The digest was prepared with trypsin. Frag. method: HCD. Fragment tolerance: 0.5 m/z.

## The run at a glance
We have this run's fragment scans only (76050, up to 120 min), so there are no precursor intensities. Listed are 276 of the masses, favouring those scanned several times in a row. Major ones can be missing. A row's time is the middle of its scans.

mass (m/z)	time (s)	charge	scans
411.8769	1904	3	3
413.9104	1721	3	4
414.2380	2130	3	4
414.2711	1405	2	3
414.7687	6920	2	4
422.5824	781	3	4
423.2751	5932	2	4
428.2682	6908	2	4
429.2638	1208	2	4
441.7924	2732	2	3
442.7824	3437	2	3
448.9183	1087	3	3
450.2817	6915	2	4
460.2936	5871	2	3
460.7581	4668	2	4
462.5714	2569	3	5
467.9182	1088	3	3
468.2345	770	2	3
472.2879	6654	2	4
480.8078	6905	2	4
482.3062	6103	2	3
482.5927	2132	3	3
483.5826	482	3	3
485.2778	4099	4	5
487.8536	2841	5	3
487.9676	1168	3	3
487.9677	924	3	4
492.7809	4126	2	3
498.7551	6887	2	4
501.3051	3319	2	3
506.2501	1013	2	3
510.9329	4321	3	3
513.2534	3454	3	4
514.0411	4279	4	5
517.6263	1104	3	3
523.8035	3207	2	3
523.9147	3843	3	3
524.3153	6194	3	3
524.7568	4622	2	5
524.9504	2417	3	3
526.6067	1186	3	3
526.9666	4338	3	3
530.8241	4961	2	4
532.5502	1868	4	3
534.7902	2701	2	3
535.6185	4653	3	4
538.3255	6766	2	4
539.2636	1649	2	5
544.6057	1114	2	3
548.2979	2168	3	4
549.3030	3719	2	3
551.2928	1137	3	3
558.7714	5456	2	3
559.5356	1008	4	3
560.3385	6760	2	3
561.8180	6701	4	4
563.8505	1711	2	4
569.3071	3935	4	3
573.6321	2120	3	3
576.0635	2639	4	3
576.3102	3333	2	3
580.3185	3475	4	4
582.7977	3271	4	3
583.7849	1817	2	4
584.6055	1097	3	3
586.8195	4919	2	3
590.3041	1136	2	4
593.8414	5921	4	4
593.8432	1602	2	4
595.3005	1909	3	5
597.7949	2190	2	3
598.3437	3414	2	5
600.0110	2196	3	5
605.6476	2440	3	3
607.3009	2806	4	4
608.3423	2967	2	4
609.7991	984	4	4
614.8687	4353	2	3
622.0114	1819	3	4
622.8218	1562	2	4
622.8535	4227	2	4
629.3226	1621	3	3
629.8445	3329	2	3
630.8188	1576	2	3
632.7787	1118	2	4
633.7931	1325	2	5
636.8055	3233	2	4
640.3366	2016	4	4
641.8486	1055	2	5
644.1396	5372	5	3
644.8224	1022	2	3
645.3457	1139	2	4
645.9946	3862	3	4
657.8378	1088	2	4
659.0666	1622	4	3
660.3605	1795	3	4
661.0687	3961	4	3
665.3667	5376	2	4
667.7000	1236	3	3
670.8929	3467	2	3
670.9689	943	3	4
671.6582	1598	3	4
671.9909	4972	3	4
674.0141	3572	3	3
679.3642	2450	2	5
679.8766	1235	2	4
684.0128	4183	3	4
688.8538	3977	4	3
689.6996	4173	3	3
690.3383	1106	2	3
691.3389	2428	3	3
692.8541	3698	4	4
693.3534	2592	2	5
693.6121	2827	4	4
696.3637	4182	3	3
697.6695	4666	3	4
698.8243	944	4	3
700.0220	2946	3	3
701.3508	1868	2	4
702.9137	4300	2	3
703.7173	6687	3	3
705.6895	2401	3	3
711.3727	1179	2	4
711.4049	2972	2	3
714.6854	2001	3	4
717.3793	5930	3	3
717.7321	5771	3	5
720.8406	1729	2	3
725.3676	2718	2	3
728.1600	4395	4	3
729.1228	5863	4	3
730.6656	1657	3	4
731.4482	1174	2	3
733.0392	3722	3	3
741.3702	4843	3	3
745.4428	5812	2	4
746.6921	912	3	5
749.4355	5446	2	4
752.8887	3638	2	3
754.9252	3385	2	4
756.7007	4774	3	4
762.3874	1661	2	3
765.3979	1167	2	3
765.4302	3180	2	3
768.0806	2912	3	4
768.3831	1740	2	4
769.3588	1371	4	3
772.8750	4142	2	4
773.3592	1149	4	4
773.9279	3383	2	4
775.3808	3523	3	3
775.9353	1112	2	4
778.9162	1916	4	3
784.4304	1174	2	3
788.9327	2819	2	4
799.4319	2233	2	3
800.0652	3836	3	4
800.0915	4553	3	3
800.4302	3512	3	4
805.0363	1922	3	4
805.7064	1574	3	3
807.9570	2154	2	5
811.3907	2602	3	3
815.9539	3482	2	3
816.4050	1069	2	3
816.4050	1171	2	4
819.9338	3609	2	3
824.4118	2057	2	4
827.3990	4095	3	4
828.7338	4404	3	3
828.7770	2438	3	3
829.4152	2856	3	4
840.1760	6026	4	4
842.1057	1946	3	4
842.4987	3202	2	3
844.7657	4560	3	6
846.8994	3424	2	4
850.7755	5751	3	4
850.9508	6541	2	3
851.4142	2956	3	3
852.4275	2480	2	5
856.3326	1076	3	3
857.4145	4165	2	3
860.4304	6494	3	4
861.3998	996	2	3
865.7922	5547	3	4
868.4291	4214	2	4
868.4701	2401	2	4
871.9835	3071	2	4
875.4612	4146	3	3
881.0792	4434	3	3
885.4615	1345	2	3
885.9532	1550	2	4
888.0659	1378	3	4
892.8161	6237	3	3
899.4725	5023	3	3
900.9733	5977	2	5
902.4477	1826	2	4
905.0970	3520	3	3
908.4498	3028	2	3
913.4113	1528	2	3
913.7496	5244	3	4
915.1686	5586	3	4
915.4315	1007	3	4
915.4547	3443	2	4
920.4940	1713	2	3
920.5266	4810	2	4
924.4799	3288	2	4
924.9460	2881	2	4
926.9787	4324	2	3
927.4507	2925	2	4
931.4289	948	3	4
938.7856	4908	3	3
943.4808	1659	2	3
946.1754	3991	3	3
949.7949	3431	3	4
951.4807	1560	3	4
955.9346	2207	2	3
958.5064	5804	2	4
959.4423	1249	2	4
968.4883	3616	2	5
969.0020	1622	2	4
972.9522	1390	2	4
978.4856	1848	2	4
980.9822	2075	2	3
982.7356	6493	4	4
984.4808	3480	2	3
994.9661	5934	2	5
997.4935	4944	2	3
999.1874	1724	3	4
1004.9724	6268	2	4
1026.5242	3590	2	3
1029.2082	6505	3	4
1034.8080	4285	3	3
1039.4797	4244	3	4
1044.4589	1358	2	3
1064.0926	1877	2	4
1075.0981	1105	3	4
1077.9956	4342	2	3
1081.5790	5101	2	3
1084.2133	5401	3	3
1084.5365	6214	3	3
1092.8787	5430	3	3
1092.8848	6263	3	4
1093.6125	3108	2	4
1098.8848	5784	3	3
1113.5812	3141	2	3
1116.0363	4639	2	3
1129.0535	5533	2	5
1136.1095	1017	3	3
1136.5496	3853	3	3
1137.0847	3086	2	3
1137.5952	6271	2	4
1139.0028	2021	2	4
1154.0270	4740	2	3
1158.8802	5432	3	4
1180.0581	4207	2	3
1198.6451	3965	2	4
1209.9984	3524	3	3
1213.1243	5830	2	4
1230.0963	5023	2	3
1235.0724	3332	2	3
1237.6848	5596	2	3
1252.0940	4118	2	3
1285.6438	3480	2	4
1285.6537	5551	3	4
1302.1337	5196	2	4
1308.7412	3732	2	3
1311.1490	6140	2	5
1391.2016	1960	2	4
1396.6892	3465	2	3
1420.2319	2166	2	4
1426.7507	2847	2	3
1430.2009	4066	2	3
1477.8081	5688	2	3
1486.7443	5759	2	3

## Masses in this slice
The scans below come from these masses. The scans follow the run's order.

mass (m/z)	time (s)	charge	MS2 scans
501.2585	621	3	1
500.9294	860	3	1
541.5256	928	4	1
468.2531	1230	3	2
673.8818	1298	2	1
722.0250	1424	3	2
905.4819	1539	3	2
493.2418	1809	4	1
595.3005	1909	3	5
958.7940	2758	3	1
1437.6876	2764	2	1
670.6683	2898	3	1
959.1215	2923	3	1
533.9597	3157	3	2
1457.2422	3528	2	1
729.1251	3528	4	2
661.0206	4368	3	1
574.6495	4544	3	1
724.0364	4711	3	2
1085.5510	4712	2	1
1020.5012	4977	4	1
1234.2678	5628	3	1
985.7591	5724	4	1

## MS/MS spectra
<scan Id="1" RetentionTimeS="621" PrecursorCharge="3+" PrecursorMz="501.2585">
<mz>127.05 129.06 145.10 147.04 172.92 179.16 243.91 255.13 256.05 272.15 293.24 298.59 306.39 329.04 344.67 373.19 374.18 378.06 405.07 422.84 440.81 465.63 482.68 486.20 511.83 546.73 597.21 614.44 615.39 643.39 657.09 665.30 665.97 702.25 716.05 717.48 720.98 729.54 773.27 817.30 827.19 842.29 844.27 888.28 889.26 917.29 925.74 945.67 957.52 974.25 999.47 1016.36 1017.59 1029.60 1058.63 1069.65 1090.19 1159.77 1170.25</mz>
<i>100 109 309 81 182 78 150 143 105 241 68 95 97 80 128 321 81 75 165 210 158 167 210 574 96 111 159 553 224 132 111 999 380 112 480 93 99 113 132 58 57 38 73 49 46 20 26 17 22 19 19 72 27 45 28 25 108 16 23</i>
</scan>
Candidates:
* ATTERDVN(deam)QLTPR	65%
* ATTERDVNQ(deam)LTPR	30%
Too few site-determining ions to place the modification firmly.
Ions assigned under the best match: a(2) 145.10, b(2) 172.92, y(4)++ 243.91, y(2)-NH3 255.13, y(2) 272.15, y(3) 373.19, y(3) M+1 374.18, y(4) 486.20, y(5)-NH3 597.21, y(5) 614.44, y(5) M+1 615.39, y(11)++ 665.30, y(12)++ 716.05, y(6) 729.54, b(7) 773.27, b(8) 888.28, b(9) 1016.36

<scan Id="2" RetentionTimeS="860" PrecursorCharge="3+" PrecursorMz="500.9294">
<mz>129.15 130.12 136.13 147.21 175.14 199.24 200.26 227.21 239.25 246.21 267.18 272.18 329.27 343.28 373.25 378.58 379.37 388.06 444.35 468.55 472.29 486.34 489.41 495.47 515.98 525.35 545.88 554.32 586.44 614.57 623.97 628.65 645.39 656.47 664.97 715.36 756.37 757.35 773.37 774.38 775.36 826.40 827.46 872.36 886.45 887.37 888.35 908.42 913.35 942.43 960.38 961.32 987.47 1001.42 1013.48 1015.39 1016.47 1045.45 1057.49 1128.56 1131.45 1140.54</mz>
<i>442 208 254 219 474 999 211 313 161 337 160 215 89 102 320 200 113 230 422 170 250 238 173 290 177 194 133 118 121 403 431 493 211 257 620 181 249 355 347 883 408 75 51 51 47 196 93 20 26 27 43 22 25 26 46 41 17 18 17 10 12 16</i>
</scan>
Candidates:
* ATTERDVNQLTPR	99%
Ions assigned: y(1) 175.14, a(3) 246.21, y(2) 272.18, y(3) 373.25, b(8)++ 444.35, y(4) 486.34, y(10)++ 614.57, y(11)++ 664.97, y(12)++ 715.36, b(7)-NH3 756.37, b(7) 773.37, b(8) 887.37, b(8) M+1 888.35, y(8) 942.43, a(9) 987.47, b(9) 1015.39, b(9) M+1 1016.47, b(10) 1128.56

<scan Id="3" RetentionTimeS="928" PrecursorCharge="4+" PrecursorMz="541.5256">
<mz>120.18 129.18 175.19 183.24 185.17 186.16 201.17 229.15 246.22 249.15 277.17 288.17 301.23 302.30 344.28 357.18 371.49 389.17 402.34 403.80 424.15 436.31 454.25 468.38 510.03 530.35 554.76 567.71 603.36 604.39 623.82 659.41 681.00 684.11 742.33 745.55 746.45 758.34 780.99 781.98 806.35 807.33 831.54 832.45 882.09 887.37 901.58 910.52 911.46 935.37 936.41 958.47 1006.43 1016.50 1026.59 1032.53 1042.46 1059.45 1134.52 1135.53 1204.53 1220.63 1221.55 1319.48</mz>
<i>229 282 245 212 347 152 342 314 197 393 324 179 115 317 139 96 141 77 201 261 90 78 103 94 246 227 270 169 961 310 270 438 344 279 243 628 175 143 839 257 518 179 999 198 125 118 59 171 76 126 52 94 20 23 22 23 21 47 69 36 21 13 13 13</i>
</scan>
Candidates:
* LDDGTTAESTRNNGKPALFR	99%
Ions assigned: F immonium 120.18, y(1) 175.19, a(2) 201.17, b(2) 229.15, y(5)++ or b(6)++ 302.30, b(3) 344.28, b(8)++ 402.34, y(15)+++ 554.76, y(5) or b(6) 603.36, y(12)++ 681.00, y(19)+++ 684.11, y(13)++ 745.55, y(14)++ or b(15)++ 780.99, y(15)++ 831.54, y(16)++ 882.09, y(17)-H2O++ 901.58, y(17)++ 910.52

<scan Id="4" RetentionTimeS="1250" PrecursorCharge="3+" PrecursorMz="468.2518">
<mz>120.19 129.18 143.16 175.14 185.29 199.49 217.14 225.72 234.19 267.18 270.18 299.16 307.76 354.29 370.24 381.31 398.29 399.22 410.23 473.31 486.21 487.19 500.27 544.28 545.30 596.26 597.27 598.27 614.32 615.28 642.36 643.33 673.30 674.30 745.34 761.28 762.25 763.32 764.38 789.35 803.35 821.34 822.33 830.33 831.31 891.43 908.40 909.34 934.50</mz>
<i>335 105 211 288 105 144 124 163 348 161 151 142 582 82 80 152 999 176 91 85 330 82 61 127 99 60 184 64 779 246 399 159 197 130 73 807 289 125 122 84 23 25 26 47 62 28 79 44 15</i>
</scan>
Candidates:
* QWKGNM(ox)TRLPR	85%
Ions assigned: y(1) 175.14, b(5)++ 307.76, b(6)++ 381.31, b(4) 500.27, b(5)-H2O 596.26, b(5) 614.32, b(5) M+1 615.28, y(5) 642.36, y(5) M+1 643.33, b(6) 761.28, b(6) M+1 762.25, y(6) 789.35

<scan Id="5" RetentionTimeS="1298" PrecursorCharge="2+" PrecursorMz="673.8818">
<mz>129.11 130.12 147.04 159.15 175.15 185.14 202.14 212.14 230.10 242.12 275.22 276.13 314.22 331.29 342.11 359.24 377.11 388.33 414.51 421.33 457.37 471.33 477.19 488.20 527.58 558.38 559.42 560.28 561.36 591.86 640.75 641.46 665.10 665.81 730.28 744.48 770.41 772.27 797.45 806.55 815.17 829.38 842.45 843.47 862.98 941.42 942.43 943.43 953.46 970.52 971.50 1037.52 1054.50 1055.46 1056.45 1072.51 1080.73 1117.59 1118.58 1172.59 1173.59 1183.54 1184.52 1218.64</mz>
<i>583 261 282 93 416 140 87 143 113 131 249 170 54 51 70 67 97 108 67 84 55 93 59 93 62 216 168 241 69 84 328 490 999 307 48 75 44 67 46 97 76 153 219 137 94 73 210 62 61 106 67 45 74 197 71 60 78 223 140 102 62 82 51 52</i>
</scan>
Candidates:
* QTFQFHGILKK	99%
Ions assigned: y(1)-H2O 129.11, y(1) 147.04, a(2) 202.14, b(2)-H2O 212.14, b(2) 230.10, y(2) 275.22, b(3)-H2O 359.24, b(3) 377.11, y(3) 388.33, a(4) 477.19, b(4)-NH3 488.20, y(5) 558.38, p-H2O++ 665.10, p-NH3++ 665.81, b(6)-NH3 772.27, b(7)-NH3 829.38, y(7) 842.45, y(7) M+1 843.47, b(8)-H2O 941.42, b(8)-NH3 942.43, b(8)-NH3 M+1 943.43, y(8)-NH3 953.46, y(8) 970.52, y(8) M+1 971.50, b(9)-H2O 1054.50, b(9)-NH3 1055.46, b(9)-NH3 M+1 1056.45, b(9) 1072.51, y(9) 1117.59, y(9) M+1 1118.58, b(10)-NH3 1183.54, b(10)-NH3 M+1 1184.52, y(10) 1218.64

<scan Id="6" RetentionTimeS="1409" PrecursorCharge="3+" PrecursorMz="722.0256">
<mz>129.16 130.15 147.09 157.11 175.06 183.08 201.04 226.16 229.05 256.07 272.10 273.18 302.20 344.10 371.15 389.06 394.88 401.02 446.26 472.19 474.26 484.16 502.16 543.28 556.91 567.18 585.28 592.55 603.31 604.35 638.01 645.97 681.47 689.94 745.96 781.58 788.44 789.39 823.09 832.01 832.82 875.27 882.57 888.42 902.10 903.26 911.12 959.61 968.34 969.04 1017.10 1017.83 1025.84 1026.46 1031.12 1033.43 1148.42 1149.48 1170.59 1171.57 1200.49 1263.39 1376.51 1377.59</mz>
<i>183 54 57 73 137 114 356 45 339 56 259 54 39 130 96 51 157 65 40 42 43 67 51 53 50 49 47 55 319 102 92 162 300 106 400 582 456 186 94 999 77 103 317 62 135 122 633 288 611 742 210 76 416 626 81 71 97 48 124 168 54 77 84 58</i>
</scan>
Relative to scan 3, this peptide measures about 0.98 Da heavier. Shared peaks include that scan's b(2), b(3), y(1), y(12)++, y(13)++, y(15)++ and y(16)++.
Candidates:
* LDDGTTAESTRNN(deam)GKPALFR	95%
Ions assigned: y(1)-H2O 157.11, y(1) 175.06, a(2) 201.04, b(2) 229.05, b(3) 344.10, y(7)++ 394.88, b(4) 401.02, a(5) 474.26, b(5)-H2O 484.16, b(5) 502.16, y(5) 603.31, y(5) M+1 604.35, y(11)++ 638.01, y(18)+++ 645.97, y(12)++ 681.47, y(13)++ 745.96, y(14)++ or b(15)++ 781.58, y(7) 788.44, y(7) M+1 789.39, y(15)-H2O++ 823.09, y(15)++ 832.01, y(16)++ 882.57, y(17)-H2O++ 902.10, y(17)++ 911.12, y(18)-H2O++ 959.61, y(18)++ 968.34, y(19)-H2O++ 1017.10, y(19)++ 1026.46, b(13) 1376.51, b(13) M+1 1377.59

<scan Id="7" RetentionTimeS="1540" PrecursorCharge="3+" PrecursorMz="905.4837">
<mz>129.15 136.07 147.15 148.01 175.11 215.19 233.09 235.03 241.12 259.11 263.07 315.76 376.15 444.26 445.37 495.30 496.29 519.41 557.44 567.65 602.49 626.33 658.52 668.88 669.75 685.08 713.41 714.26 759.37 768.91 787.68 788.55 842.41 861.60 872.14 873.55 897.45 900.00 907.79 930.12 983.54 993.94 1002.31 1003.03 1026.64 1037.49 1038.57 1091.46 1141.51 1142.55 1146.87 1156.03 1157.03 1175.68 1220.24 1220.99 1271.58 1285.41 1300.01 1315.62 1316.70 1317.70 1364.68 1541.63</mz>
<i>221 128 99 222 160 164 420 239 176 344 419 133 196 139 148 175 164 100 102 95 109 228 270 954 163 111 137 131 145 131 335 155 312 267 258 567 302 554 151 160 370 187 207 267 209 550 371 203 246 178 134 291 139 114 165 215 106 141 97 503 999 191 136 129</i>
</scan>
Candidates:
* RNMINVALNN(deam)GTLQHPVKGVHTGSR	80%
Ions assigned: a(1) 129.15, b(2)++ 136.07, y(1) 175.11, y(10)++ or y(15)-H2O+++ 519.41, y(5) 557.44, y(7) 713.41, y(14)++ 759.37, y(15)++ 787.68, y(19)++ 993.94, b(9) 1026.64, y(10) 1037.49, y(10) M+1 1038.57, b(10) 1141.51, b(10) M+1 1142.55

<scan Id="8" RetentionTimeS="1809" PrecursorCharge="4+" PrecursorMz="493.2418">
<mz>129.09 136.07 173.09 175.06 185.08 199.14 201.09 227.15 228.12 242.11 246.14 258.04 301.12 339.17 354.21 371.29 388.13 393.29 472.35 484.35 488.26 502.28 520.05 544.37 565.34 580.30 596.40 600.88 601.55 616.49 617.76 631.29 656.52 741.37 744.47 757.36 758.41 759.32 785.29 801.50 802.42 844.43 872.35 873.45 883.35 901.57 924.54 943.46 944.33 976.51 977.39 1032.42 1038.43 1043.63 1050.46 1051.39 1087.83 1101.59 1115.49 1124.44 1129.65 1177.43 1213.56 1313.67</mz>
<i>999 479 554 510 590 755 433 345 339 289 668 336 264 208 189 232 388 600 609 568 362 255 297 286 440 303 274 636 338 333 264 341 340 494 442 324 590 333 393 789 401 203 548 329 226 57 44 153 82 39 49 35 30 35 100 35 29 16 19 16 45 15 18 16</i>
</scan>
Candidates: unknown

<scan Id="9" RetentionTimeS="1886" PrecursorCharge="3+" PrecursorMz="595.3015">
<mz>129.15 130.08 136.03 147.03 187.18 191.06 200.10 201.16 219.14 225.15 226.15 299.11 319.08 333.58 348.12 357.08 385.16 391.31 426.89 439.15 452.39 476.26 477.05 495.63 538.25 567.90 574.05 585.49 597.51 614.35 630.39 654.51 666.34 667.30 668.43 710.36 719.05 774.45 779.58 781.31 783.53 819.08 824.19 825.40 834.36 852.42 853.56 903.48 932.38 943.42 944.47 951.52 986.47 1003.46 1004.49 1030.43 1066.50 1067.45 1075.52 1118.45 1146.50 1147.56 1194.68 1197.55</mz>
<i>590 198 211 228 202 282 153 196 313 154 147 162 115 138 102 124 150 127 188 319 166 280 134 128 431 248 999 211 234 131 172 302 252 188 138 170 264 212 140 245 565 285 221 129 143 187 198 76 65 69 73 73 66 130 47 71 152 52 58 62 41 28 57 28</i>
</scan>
Candidates:
* MSELEKLEEAFSRSK	99%
Ions assigned: y(1)-H2O 129.15, y(1) 147.03, a(2) 191.06, b(2) 219.14, b(3) 348.12, b(11)++ 654.51, y(12)++ 719.05, y(13)-H2O++ 774.45, y(13)++ 783.53, y(7) 824.19, b(8)-NH3 943.42, y(9) 1066.50, y(9) M+1 1067.45, y(10) 1194.68

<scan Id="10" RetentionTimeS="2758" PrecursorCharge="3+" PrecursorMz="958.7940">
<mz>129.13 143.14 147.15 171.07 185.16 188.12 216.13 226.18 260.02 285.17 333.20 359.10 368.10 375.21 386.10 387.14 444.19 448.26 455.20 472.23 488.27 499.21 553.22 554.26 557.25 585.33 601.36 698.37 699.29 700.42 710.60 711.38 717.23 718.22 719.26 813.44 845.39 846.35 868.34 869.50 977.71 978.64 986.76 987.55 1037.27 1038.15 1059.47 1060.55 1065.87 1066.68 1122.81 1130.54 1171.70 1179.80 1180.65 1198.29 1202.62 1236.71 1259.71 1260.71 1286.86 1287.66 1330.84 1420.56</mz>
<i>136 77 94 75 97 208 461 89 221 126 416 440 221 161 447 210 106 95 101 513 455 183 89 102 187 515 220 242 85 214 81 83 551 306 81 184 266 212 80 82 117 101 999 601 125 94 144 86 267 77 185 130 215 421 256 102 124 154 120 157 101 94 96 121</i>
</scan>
Candidates:
* NTSTINNGTPQQAQSMAATIKPGDDWK	99%
Ions assigned: y(1)-H2O 129.13, b(3)-H2O++ 143.14, y(1) 147.15, a(2) 188.12, b(2) 216.13, b(3)-H2O 285.17, y(2) 333.20, y(6)++ 359.10, b(4)-H2O 386.10, y(3) 448.26, b(5)-H2O 499.21, y(11)++ 601.36, y(13)++ 710.60, y(6) 717.23, y(6) M+1 718.22, y(7) 845.39, y(18)-H2O++ 977.71, y(18)++ 986.76, y(19)++ 1037.27, y(9) 1059.47, y(9) M+1 1060.55, y(20)++ 1065.87, y(21)++ 1122.81, y(10) 1130.54, y(22)++ 1179.80, y(24)++ 1286.86

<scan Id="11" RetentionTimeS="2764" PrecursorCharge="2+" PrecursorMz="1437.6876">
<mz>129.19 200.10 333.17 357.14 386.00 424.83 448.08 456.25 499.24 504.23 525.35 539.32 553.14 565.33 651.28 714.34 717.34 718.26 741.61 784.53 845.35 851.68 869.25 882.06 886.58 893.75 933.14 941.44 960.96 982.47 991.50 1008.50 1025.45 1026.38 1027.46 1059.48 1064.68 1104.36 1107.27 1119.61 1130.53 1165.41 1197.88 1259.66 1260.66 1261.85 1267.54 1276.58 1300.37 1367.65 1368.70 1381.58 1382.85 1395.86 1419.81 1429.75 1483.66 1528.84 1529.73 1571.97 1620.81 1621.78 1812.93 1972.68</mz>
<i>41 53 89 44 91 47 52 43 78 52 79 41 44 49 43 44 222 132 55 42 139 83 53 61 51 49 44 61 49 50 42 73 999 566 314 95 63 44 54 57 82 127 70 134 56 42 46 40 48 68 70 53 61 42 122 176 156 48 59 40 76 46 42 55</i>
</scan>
The same neutral mass as scan 10, in a different charge state and at about the same time. Shared peaks include that scan's y(2), y(3), y(7), y(9) and y(10).
Candidates:
* NTSTINNGTPQQAQSMAATIKPGDDWK	90%
Ions assigned: y(1)-H2O 129.19, y(2) 333.17, b(4)-H2O 386.00, y(3) 448.08, b(5)-H2O 499.24, y(6) or a(7) 717.34, y(7) 845.35, y(8)-NH3 941.44, b(10)-H2O 982.47, y(9) 1059.48, y(10) 1130.53, y(13) 1419.81, y(14)-H2O 1529.73

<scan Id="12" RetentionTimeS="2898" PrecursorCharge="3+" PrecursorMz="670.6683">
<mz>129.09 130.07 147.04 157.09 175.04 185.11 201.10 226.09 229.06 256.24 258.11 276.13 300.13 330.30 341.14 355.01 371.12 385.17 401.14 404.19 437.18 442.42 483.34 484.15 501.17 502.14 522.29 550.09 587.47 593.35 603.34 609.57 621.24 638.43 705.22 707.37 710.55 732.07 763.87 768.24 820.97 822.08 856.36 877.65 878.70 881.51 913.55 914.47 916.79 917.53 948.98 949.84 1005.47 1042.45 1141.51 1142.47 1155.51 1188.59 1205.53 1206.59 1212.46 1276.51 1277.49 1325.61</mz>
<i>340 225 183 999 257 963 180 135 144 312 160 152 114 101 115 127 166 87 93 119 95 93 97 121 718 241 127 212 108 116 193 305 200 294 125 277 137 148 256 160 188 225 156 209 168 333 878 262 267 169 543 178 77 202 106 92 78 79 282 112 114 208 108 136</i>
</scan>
Candidates:
* LAALDLHAYWM(ox)AHPQEK	99%
Ions assigned: y(1)-H2O 129.09, y(1) 147.04, a(2) 157.09, b(2) 185.11, b(3) 256.24, y(2)-H2O 258.11, y(2) 276.13, y(3) 404.19, y(4)-H2O 483.34, b(5) or y(4)-NH3 484.15, y(4) 501.17, y(4) M+1 502.14, y(9)++ 603.34, y(15)+++ 609.57, y(5)-NH3 621.24, y(5) 638.43, y(11)++ 707.37, y(12)++ 763.87, y(7) 856.36, y(15)++ 913.55, y(16)++ 948.98, y(8) 1042.45, y(9)-NH3 1188.59, y(9) 1205.53, y(9) M+1 1206.59, y(10) 1276.51, y(10) M+1 1277.49

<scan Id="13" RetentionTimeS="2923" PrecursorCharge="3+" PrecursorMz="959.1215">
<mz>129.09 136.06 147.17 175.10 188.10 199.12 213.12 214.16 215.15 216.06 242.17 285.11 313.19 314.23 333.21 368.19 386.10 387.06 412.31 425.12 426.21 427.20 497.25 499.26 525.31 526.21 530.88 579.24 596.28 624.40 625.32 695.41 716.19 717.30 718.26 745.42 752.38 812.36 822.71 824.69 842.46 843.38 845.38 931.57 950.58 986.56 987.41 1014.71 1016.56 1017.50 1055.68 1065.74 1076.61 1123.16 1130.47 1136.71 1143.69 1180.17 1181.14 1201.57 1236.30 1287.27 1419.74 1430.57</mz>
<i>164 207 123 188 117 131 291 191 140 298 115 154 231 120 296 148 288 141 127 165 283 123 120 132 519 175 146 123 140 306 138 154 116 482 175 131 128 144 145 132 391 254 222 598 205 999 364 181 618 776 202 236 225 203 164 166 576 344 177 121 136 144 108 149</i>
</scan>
Against scan 11, this peptide measures about 0.98 Da heavier. Recurring here: scan 11's y(2), y(7), y(10) and y(13).
Candidates:
* NTSTINN(deam)GTPQQAQSMAATIKPGDDWK	80%
* NTSTINNGTPQ(deam)QAQSMAATIKPGDDWK	5%
* NTSTINNGTPQQ(deam)AQSMAATIKPGDDWK	5%
Too few site-determining ions to place the modification firmly.
Ions assigned under the best match: y(1)-H2O 129.09, y(1) 147.17, a(2) 188.10, b(2)-NH3 199.12, b(2) 216.06, b(3)-H2O 285.11, y(2) 333.21, b(4)-H2O 386.10, b(5)-H2O 499.26, y(6) 717.30, y(6) M+1 718.26, y(7) 845.38, b(19)-H2O++ 950.58, y(18)++ 986.56, y(20)++ 1065.74, y(21)++ 1123.16, y(10) 1130.47, y(22)++ 1180.17, y(11) 1201.57, y(24)++ 1287.27, y(13) 1419.74

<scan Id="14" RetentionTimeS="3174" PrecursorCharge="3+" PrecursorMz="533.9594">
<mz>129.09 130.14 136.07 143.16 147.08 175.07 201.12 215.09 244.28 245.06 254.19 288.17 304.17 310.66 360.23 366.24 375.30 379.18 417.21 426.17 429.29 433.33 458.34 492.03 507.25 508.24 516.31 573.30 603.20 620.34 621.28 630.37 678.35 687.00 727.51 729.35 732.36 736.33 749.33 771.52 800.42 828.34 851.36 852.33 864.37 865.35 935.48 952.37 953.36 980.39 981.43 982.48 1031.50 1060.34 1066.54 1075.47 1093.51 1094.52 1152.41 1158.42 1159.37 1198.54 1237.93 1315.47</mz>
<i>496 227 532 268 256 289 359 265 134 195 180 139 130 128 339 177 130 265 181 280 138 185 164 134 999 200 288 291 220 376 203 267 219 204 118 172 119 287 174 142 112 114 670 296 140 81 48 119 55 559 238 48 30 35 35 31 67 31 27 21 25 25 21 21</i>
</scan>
Candidates:
* FRIVGYDEIFGRK	99%
Ions assigned: y(1)-H2O 129.09, Y immonium 136.07, y(1) 147.08, y(4)++ 254.19, b(2) 304.17, y(5)++ 310.66, y(3) 360.23, y(6)-H2O++ 366.24, y(6)++ 375.30, b(3) 417.21, b(7)++ 426.17, y(4) 507.25, y(4) M+1 508.24, b(4) 516.31, b(5) 573.30, y(5) 620.34, y(5) M+1 621.28, b(12)++ 727.51, y(6)-NH3 732.36, b(6) 736.33, y(6) 749.33, b(7) 851.36, b(7) M+1 852.33, y(7) 864.37, y(7) M+1 865.35, b(8) 980.39, b(8) M+1 981.43, y(9)-H2O 1066.54, b(9)-H2O 1075.47, b(9) 1093.51, b(9) M+1 1094.52

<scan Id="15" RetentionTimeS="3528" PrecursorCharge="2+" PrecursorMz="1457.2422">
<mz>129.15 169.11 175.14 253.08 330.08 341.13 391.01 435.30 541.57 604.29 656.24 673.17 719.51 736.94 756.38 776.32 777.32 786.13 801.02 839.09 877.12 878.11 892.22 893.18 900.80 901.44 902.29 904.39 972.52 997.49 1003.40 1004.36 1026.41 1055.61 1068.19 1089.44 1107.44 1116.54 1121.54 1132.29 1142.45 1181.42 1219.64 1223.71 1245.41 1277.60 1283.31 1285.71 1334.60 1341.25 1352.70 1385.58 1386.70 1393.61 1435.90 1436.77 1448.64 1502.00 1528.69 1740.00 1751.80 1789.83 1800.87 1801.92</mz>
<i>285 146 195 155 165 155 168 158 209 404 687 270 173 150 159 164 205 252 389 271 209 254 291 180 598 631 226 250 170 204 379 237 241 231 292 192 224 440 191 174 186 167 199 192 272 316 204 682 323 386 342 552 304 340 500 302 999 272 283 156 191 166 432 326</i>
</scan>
Candidates:
* RLAAEDVTFIGPDTHAIQAMGDKIESK	90%
Ions assigned: a(1) or y(1)-H2O 129.15, b(2)-NH3 253.08, b(3) 341.13, y(5) 604.29, b(6) 656.24, y(6) 719.51, y(7) 776.32, b(17)++ 904.39, b(9) 1003.40, b(9) M+1 1004.36, y(10)-NH3 1089.44, b(10) 1116.54, y(11) 1219.64, b(13) 1385.58, b(13) M+1 1386.70, p-H2O++ 1448.64, y(14) 1528.69, b(17)-H2O 1789.83

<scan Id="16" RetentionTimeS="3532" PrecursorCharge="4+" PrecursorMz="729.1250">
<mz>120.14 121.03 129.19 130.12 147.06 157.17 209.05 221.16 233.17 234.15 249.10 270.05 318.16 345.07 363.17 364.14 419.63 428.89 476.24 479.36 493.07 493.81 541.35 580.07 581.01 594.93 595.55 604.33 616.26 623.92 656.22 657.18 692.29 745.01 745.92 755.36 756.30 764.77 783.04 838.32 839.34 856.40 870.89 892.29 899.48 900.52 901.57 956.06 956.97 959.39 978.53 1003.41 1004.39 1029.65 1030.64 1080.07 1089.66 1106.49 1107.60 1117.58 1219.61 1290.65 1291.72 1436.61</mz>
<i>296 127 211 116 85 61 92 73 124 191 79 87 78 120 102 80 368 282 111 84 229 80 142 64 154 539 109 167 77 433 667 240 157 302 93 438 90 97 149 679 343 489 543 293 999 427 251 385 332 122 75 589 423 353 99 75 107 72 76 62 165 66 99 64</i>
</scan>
The same neutral mass as scan 15, in a different charge state and at about the same time. Recurring here: that scan's b(6), b(9), y(5) and y(11).
Candidates:
* RLAAEDVTFIGPDTHAIQAMGDKIESK	99%
Ions assigned: F immonium 120.14, y(1) 147.06, y(2) 234.15, b(2) 270.05, y(3)-H2O 345.07, y(3) 363.17, b(8)++ 428.89, y(4) 476.24, b(5) 541.35, y(16)+++ 581.01, y(5) 604.33, b(6) 656.22, b(6) M+1 657.18, b(7) 755.36, b(7) M+1 756.30, y(14)++ 764.77, b(8) 856.40, y(16)++ 870.89, y(17)++ 899.48, y(18)++ 956.06, b(18)-H2O++ 959.39, y(9) 978.53, b(9) 1003.41, b(9) M+1 1004.39, y(19)++ 1029.65, y(20)++ 1080.07, y(10) 1106.49, y(11) 1219.61, y(12) 1290.65

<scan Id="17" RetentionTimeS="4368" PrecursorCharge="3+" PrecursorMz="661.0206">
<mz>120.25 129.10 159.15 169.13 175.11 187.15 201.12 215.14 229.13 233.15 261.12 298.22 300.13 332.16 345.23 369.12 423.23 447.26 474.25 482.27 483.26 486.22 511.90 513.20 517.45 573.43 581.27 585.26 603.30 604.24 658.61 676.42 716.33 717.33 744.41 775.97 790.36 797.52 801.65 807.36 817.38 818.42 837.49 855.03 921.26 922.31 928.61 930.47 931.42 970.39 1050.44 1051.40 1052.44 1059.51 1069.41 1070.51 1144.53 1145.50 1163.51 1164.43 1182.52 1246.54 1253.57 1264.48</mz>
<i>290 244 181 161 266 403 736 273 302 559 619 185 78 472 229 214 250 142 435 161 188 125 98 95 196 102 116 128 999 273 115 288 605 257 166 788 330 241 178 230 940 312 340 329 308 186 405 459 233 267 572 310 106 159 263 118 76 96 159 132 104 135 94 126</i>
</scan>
Candidates:
* FLAVPAEALVYTMKGDQK	99%
Ions assigned: y(1)-H2O 129.10, a(2) 233.15, b(2) 261.12, b(6)++ 300.13, b(3) 332.16, y(4) 447.26, b(6)-H2O 581.27, y(14)++ 775.97, y(7) 807.36, y(8) 970.39, y(9) 1069.41, y(9) M+1 1070.51, y(10) 1182.52, y(11) 1253.57

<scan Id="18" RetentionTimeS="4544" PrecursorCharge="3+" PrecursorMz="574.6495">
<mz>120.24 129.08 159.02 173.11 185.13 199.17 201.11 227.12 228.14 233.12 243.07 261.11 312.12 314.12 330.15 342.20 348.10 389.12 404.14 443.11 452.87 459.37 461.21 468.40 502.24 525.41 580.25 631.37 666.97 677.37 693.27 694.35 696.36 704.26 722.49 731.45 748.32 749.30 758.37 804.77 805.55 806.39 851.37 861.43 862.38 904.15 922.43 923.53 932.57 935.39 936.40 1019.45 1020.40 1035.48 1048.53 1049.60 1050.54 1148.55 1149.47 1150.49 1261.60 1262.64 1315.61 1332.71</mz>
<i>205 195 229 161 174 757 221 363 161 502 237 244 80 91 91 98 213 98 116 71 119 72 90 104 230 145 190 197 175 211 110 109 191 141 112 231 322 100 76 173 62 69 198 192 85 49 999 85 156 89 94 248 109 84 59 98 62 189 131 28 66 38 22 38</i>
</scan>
Candidates:
* LFKPEGKAELRDYR	99%
Ions assigned: F immonium 120.24, y(3)++ 227.12, a(2) 233.12, b(2)-H2O 243.07, b(2) 261.11, b(3) 389.12, y(7)-H2O++ or y(3) 452.87, b(4)-H2O 468.40, b(12)++ 693.27, y(5)-H2O 704.26, y(5) 722.49, y(12)++ 731.45, y(13)++ 804.77, y(6) 851.37, y(7) 922.43, y(7) M+1 923.53, y(11)-H2O 1315.61

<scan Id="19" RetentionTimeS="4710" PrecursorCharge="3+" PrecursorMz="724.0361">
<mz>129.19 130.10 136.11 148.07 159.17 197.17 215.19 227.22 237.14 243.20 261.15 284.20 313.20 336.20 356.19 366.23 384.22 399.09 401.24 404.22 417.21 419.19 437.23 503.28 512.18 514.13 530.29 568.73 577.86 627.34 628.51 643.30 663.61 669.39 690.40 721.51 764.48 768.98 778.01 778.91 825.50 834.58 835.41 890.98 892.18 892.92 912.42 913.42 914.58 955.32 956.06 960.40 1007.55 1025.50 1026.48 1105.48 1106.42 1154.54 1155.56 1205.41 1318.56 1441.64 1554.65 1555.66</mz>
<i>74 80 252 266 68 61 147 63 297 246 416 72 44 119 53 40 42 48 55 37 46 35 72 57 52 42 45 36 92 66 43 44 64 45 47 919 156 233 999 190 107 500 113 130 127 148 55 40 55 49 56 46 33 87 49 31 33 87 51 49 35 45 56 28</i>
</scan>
Candidates:
* VHVTKDMTLEGDDLILEIE	99%
Ions assigned: y(1)-H2O 130.10, y(1) 148.07, b(2) 237.14, y(2)-H2O or y(4)-H2O++ 243.20, y(2) 261.15, b(3) 336.20, b(4)-H2O 419.19, b(4) 437.23, y(4) 503.28, b(10)++ 577.86, b(13)++ 721.51, b(14)-H2O++ 768.98, b(14)++ 778.01, b(15)-H2O++ 825.50, b(15)++ 834.58, b(16)++ 890.98, b(8) 912.42, b(8) M+1 913.42, b(9)-H2O 1007.55, b(9) 1025.50, b(9) M+1 1026.48, b(10) 1154.54, b(10) M+1 1155.56, b(13) 1441.64, b(14) 1554.65, b(14) M+1 1555.66

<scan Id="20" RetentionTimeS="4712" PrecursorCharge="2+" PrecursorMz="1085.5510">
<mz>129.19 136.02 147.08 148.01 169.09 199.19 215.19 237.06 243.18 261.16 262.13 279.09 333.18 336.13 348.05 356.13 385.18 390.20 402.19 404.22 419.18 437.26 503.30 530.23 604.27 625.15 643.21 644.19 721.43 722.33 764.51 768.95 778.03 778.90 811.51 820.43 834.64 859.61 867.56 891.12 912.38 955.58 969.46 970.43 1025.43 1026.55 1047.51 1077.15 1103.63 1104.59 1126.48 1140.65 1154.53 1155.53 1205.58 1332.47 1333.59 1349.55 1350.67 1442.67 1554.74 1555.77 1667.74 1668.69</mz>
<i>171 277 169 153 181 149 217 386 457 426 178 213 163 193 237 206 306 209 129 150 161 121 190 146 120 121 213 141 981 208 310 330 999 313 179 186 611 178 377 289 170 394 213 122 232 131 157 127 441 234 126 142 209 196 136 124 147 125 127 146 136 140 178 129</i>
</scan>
Same neutral mass as scan 19, in a different charge state and at about the same time. The peaks in common include scan 19's b(10), b(13)++, b(14), b(14)++, b(15)++, b(16)++, y(2) and y(4).
Candidates:
* VHVTKDMTLEGDDLILEIE	99%
Ions assigned: b(2) 237.06, y(2) 261.16, b(3) 336.13, y(3) 390.20, b(4)-H2O 419.18, b(4) 437.26, y(4) 503.30, b(13)++ 721.43, b(14)++ 778.03, b(7) 811.51, b(15)++ 834.64, y(15)++ 867.56, b(16)++ 891.12, b(8) 912.38, b(17)++ 955.58, b(9) 1025.43, b(9) M+1 1026.55, b(10) 1154.53, b(14) 1554.74, b(14) M+1 1555.77, b(15) 1667.74, b(15) M+1 1668.69

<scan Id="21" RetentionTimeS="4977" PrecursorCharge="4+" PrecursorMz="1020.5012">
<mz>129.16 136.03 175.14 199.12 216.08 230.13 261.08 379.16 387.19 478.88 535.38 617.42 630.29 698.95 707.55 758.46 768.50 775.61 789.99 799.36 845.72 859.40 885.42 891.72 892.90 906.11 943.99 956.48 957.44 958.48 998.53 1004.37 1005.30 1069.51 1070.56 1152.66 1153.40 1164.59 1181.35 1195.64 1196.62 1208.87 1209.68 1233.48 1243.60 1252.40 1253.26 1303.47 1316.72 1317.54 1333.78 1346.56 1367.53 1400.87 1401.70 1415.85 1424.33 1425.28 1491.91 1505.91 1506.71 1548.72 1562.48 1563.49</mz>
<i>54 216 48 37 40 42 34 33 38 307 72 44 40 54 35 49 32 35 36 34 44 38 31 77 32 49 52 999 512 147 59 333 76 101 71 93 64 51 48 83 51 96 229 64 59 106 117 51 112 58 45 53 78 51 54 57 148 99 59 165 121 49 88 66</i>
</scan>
Candidates:
* SREYQLNDSASYYLNDLDRISQTNYIPTQQDVLR	99%
Ions assigned: Y immonium 136.03, y(1) 175.14, a(2) 216.08, y(3) 387.19, y(8)++ 478.88, y(9)++ 535.38, y(5) 630.29, y(6) 758.46, y(7) 859.40, y(8) 956.48, y(8) M+1 957.44, b(25)+++ 1004.37, y(9) 1069.51, y(9) M+1 1070.56, b(19)++ 1152.66, b(10) 1164.59, b(20)++ 1208.87, b(11)-H2O 1233.48, b(22)++ 1316.72, y(11) 1346.56, b(24)++ 1424.33, b(25)++ 1505.91, b(26)++ 1562.48

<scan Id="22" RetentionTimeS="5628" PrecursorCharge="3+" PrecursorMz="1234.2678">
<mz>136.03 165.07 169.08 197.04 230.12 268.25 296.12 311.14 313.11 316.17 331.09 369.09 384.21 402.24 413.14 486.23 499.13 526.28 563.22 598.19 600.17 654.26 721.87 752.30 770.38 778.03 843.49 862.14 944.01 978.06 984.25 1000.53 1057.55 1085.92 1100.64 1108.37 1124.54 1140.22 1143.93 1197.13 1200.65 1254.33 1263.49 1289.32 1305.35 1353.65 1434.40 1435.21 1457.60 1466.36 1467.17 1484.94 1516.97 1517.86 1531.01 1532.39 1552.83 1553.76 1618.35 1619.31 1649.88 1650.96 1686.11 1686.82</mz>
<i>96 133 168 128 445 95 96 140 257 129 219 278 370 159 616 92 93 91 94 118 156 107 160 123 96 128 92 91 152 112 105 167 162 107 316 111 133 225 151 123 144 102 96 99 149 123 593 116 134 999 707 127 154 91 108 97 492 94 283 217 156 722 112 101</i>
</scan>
Candidates:
* TQTAPVATPQELAN(deam)YDAIIFGTPTRFGNMSGQM(ox)R	25%
* TQTAPVATPQELANYDAIIFGTPTRFGN(deam)MSGQM(ox)R	5%
Too few site-determining ions to place the modification firmly.
Ions assigned under the best match: Y immonium 136.03, b(2) 230.12, b(3)-H2O 313.11, b(3) 331.09, b(4)-H2O 384.21, b(4) 402.24, b(5) 499.13, b(6) 598.19, b(8)-H2O 752.30, b(8) 770.38, y(26)+++ 978.06, y(30)+++ 1100.64, b(11) 1124.54, y(21)++ 1197.13, y(23)++ 1289.32, y(24)++ 1353.65, y(26)++ 1466.36, y(27)++ 1516.97, y(31)++ 1686.11

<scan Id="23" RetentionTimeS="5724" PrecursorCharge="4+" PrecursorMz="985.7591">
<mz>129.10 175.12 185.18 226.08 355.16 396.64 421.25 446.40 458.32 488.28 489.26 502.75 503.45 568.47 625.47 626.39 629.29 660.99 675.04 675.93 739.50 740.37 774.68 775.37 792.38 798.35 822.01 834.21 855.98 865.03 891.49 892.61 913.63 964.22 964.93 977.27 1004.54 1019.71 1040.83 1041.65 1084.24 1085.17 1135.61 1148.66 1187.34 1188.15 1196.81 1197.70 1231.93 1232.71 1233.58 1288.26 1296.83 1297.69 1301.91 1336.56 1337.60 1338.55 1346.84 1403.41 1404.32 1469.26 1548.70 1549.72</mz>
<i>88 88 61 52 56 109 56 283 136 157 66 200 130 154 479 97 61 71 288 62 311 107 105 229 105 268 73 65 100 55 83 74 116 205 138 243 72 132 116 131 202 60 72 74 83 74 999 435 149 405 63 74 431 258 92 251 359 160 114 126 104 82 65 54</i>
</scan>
Candidates:
* LHK(ac)AHYVLMNVEAPQEVIDELETTFRFNDAVIR	85%
Ions assigned: y(1) 175.12, b(6)++ 396.64, b(3) 421.25, b(7)++ 446.40, y(4) 458.32, b(8)++ 502.75, b(9)++ 568.47, b(10)++ 625.47, b(5) 629.29, b(11)++ 675.04, b(12)++ 739.50, b(6)-NH3 or b(13)++ 775.37, b(6) 792.38, y(20)+++ 798.35, y(21)+++ 822.01, y(7) 834.21, y(14)++ 855.98, y(22)+++ 865.03, b(7) 891.49, y(15)++ 913.63, b(8) 1004.54, y(17)++ 1019.71, y(18)++ 1084.24, b(9) 1135.61, y(20)++ 1196.81, y(22)++ 1296.83, y(23)-H2O++ or y(23)-NH3++ 1337.60, y(24)++ 1403.41, b(13) 1548.70, b(13) M+1 1549.72

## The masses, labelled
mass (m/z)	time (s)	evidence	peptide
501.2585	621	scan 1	ATTERDVN(deam)QLTPR (site uncertain)
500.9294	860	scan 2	ATTERDVNQLTPR
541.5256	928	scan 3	LDDGTTAESTRNNGKPALFR
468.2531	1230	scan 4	QWKGNM(ox)TRLPR
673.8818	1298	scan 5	QTFQFHGILKK
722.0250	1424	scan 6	LDDGTTAESTRNN(deam)GKPALFR
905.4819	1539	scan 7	RNMINVALNN(deam)GTLQHPVKGVHTGSR (uncertain)
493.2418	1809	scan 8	not assigned
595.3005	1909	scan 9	MSELEKLEEAFSRSK
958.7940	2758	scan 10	NTSTINNGTPQQAQSMAATIKPGDDWK
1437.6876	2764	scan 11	NTSTINNGTPQQAQSMAATIKPGDDWK
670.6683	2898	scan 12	LAALDLHAYWM(ox)AHPQEK
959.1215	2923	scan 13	NTSTINN(deam)GTPQQAQSMAATIKPGDDWK (site uncertain)
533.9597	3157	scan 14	FRIVGYDEIFGRK
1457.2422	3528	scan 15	RLAAEDVTFIGPDTHAIQAMGDKIESK
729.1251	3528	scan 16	RLAAEDVTFIGPDTHAIQAMGDKIESK
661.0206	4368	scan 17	FLAVPAEALVYTMKGDQK
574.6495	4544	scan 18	LFKPEGKAELRDYR
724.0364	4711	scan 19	VHVTKDMTLEGDDLILEIE
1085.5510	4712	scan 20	VHVTKDMTLEGDDLILEIE
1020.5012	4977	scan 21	SREYQLNDSASYYLNDLDRISQTNYIPTQQDVLR
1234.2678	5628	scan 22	TQTAPVATPQELAN(deam)YDAIIFGTPTRFGNMSGQM(ox)R (only a guess)
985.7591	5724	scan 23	LHK(ac)AHYVLMNVEAPQEVIDELETTFRFNDAVIR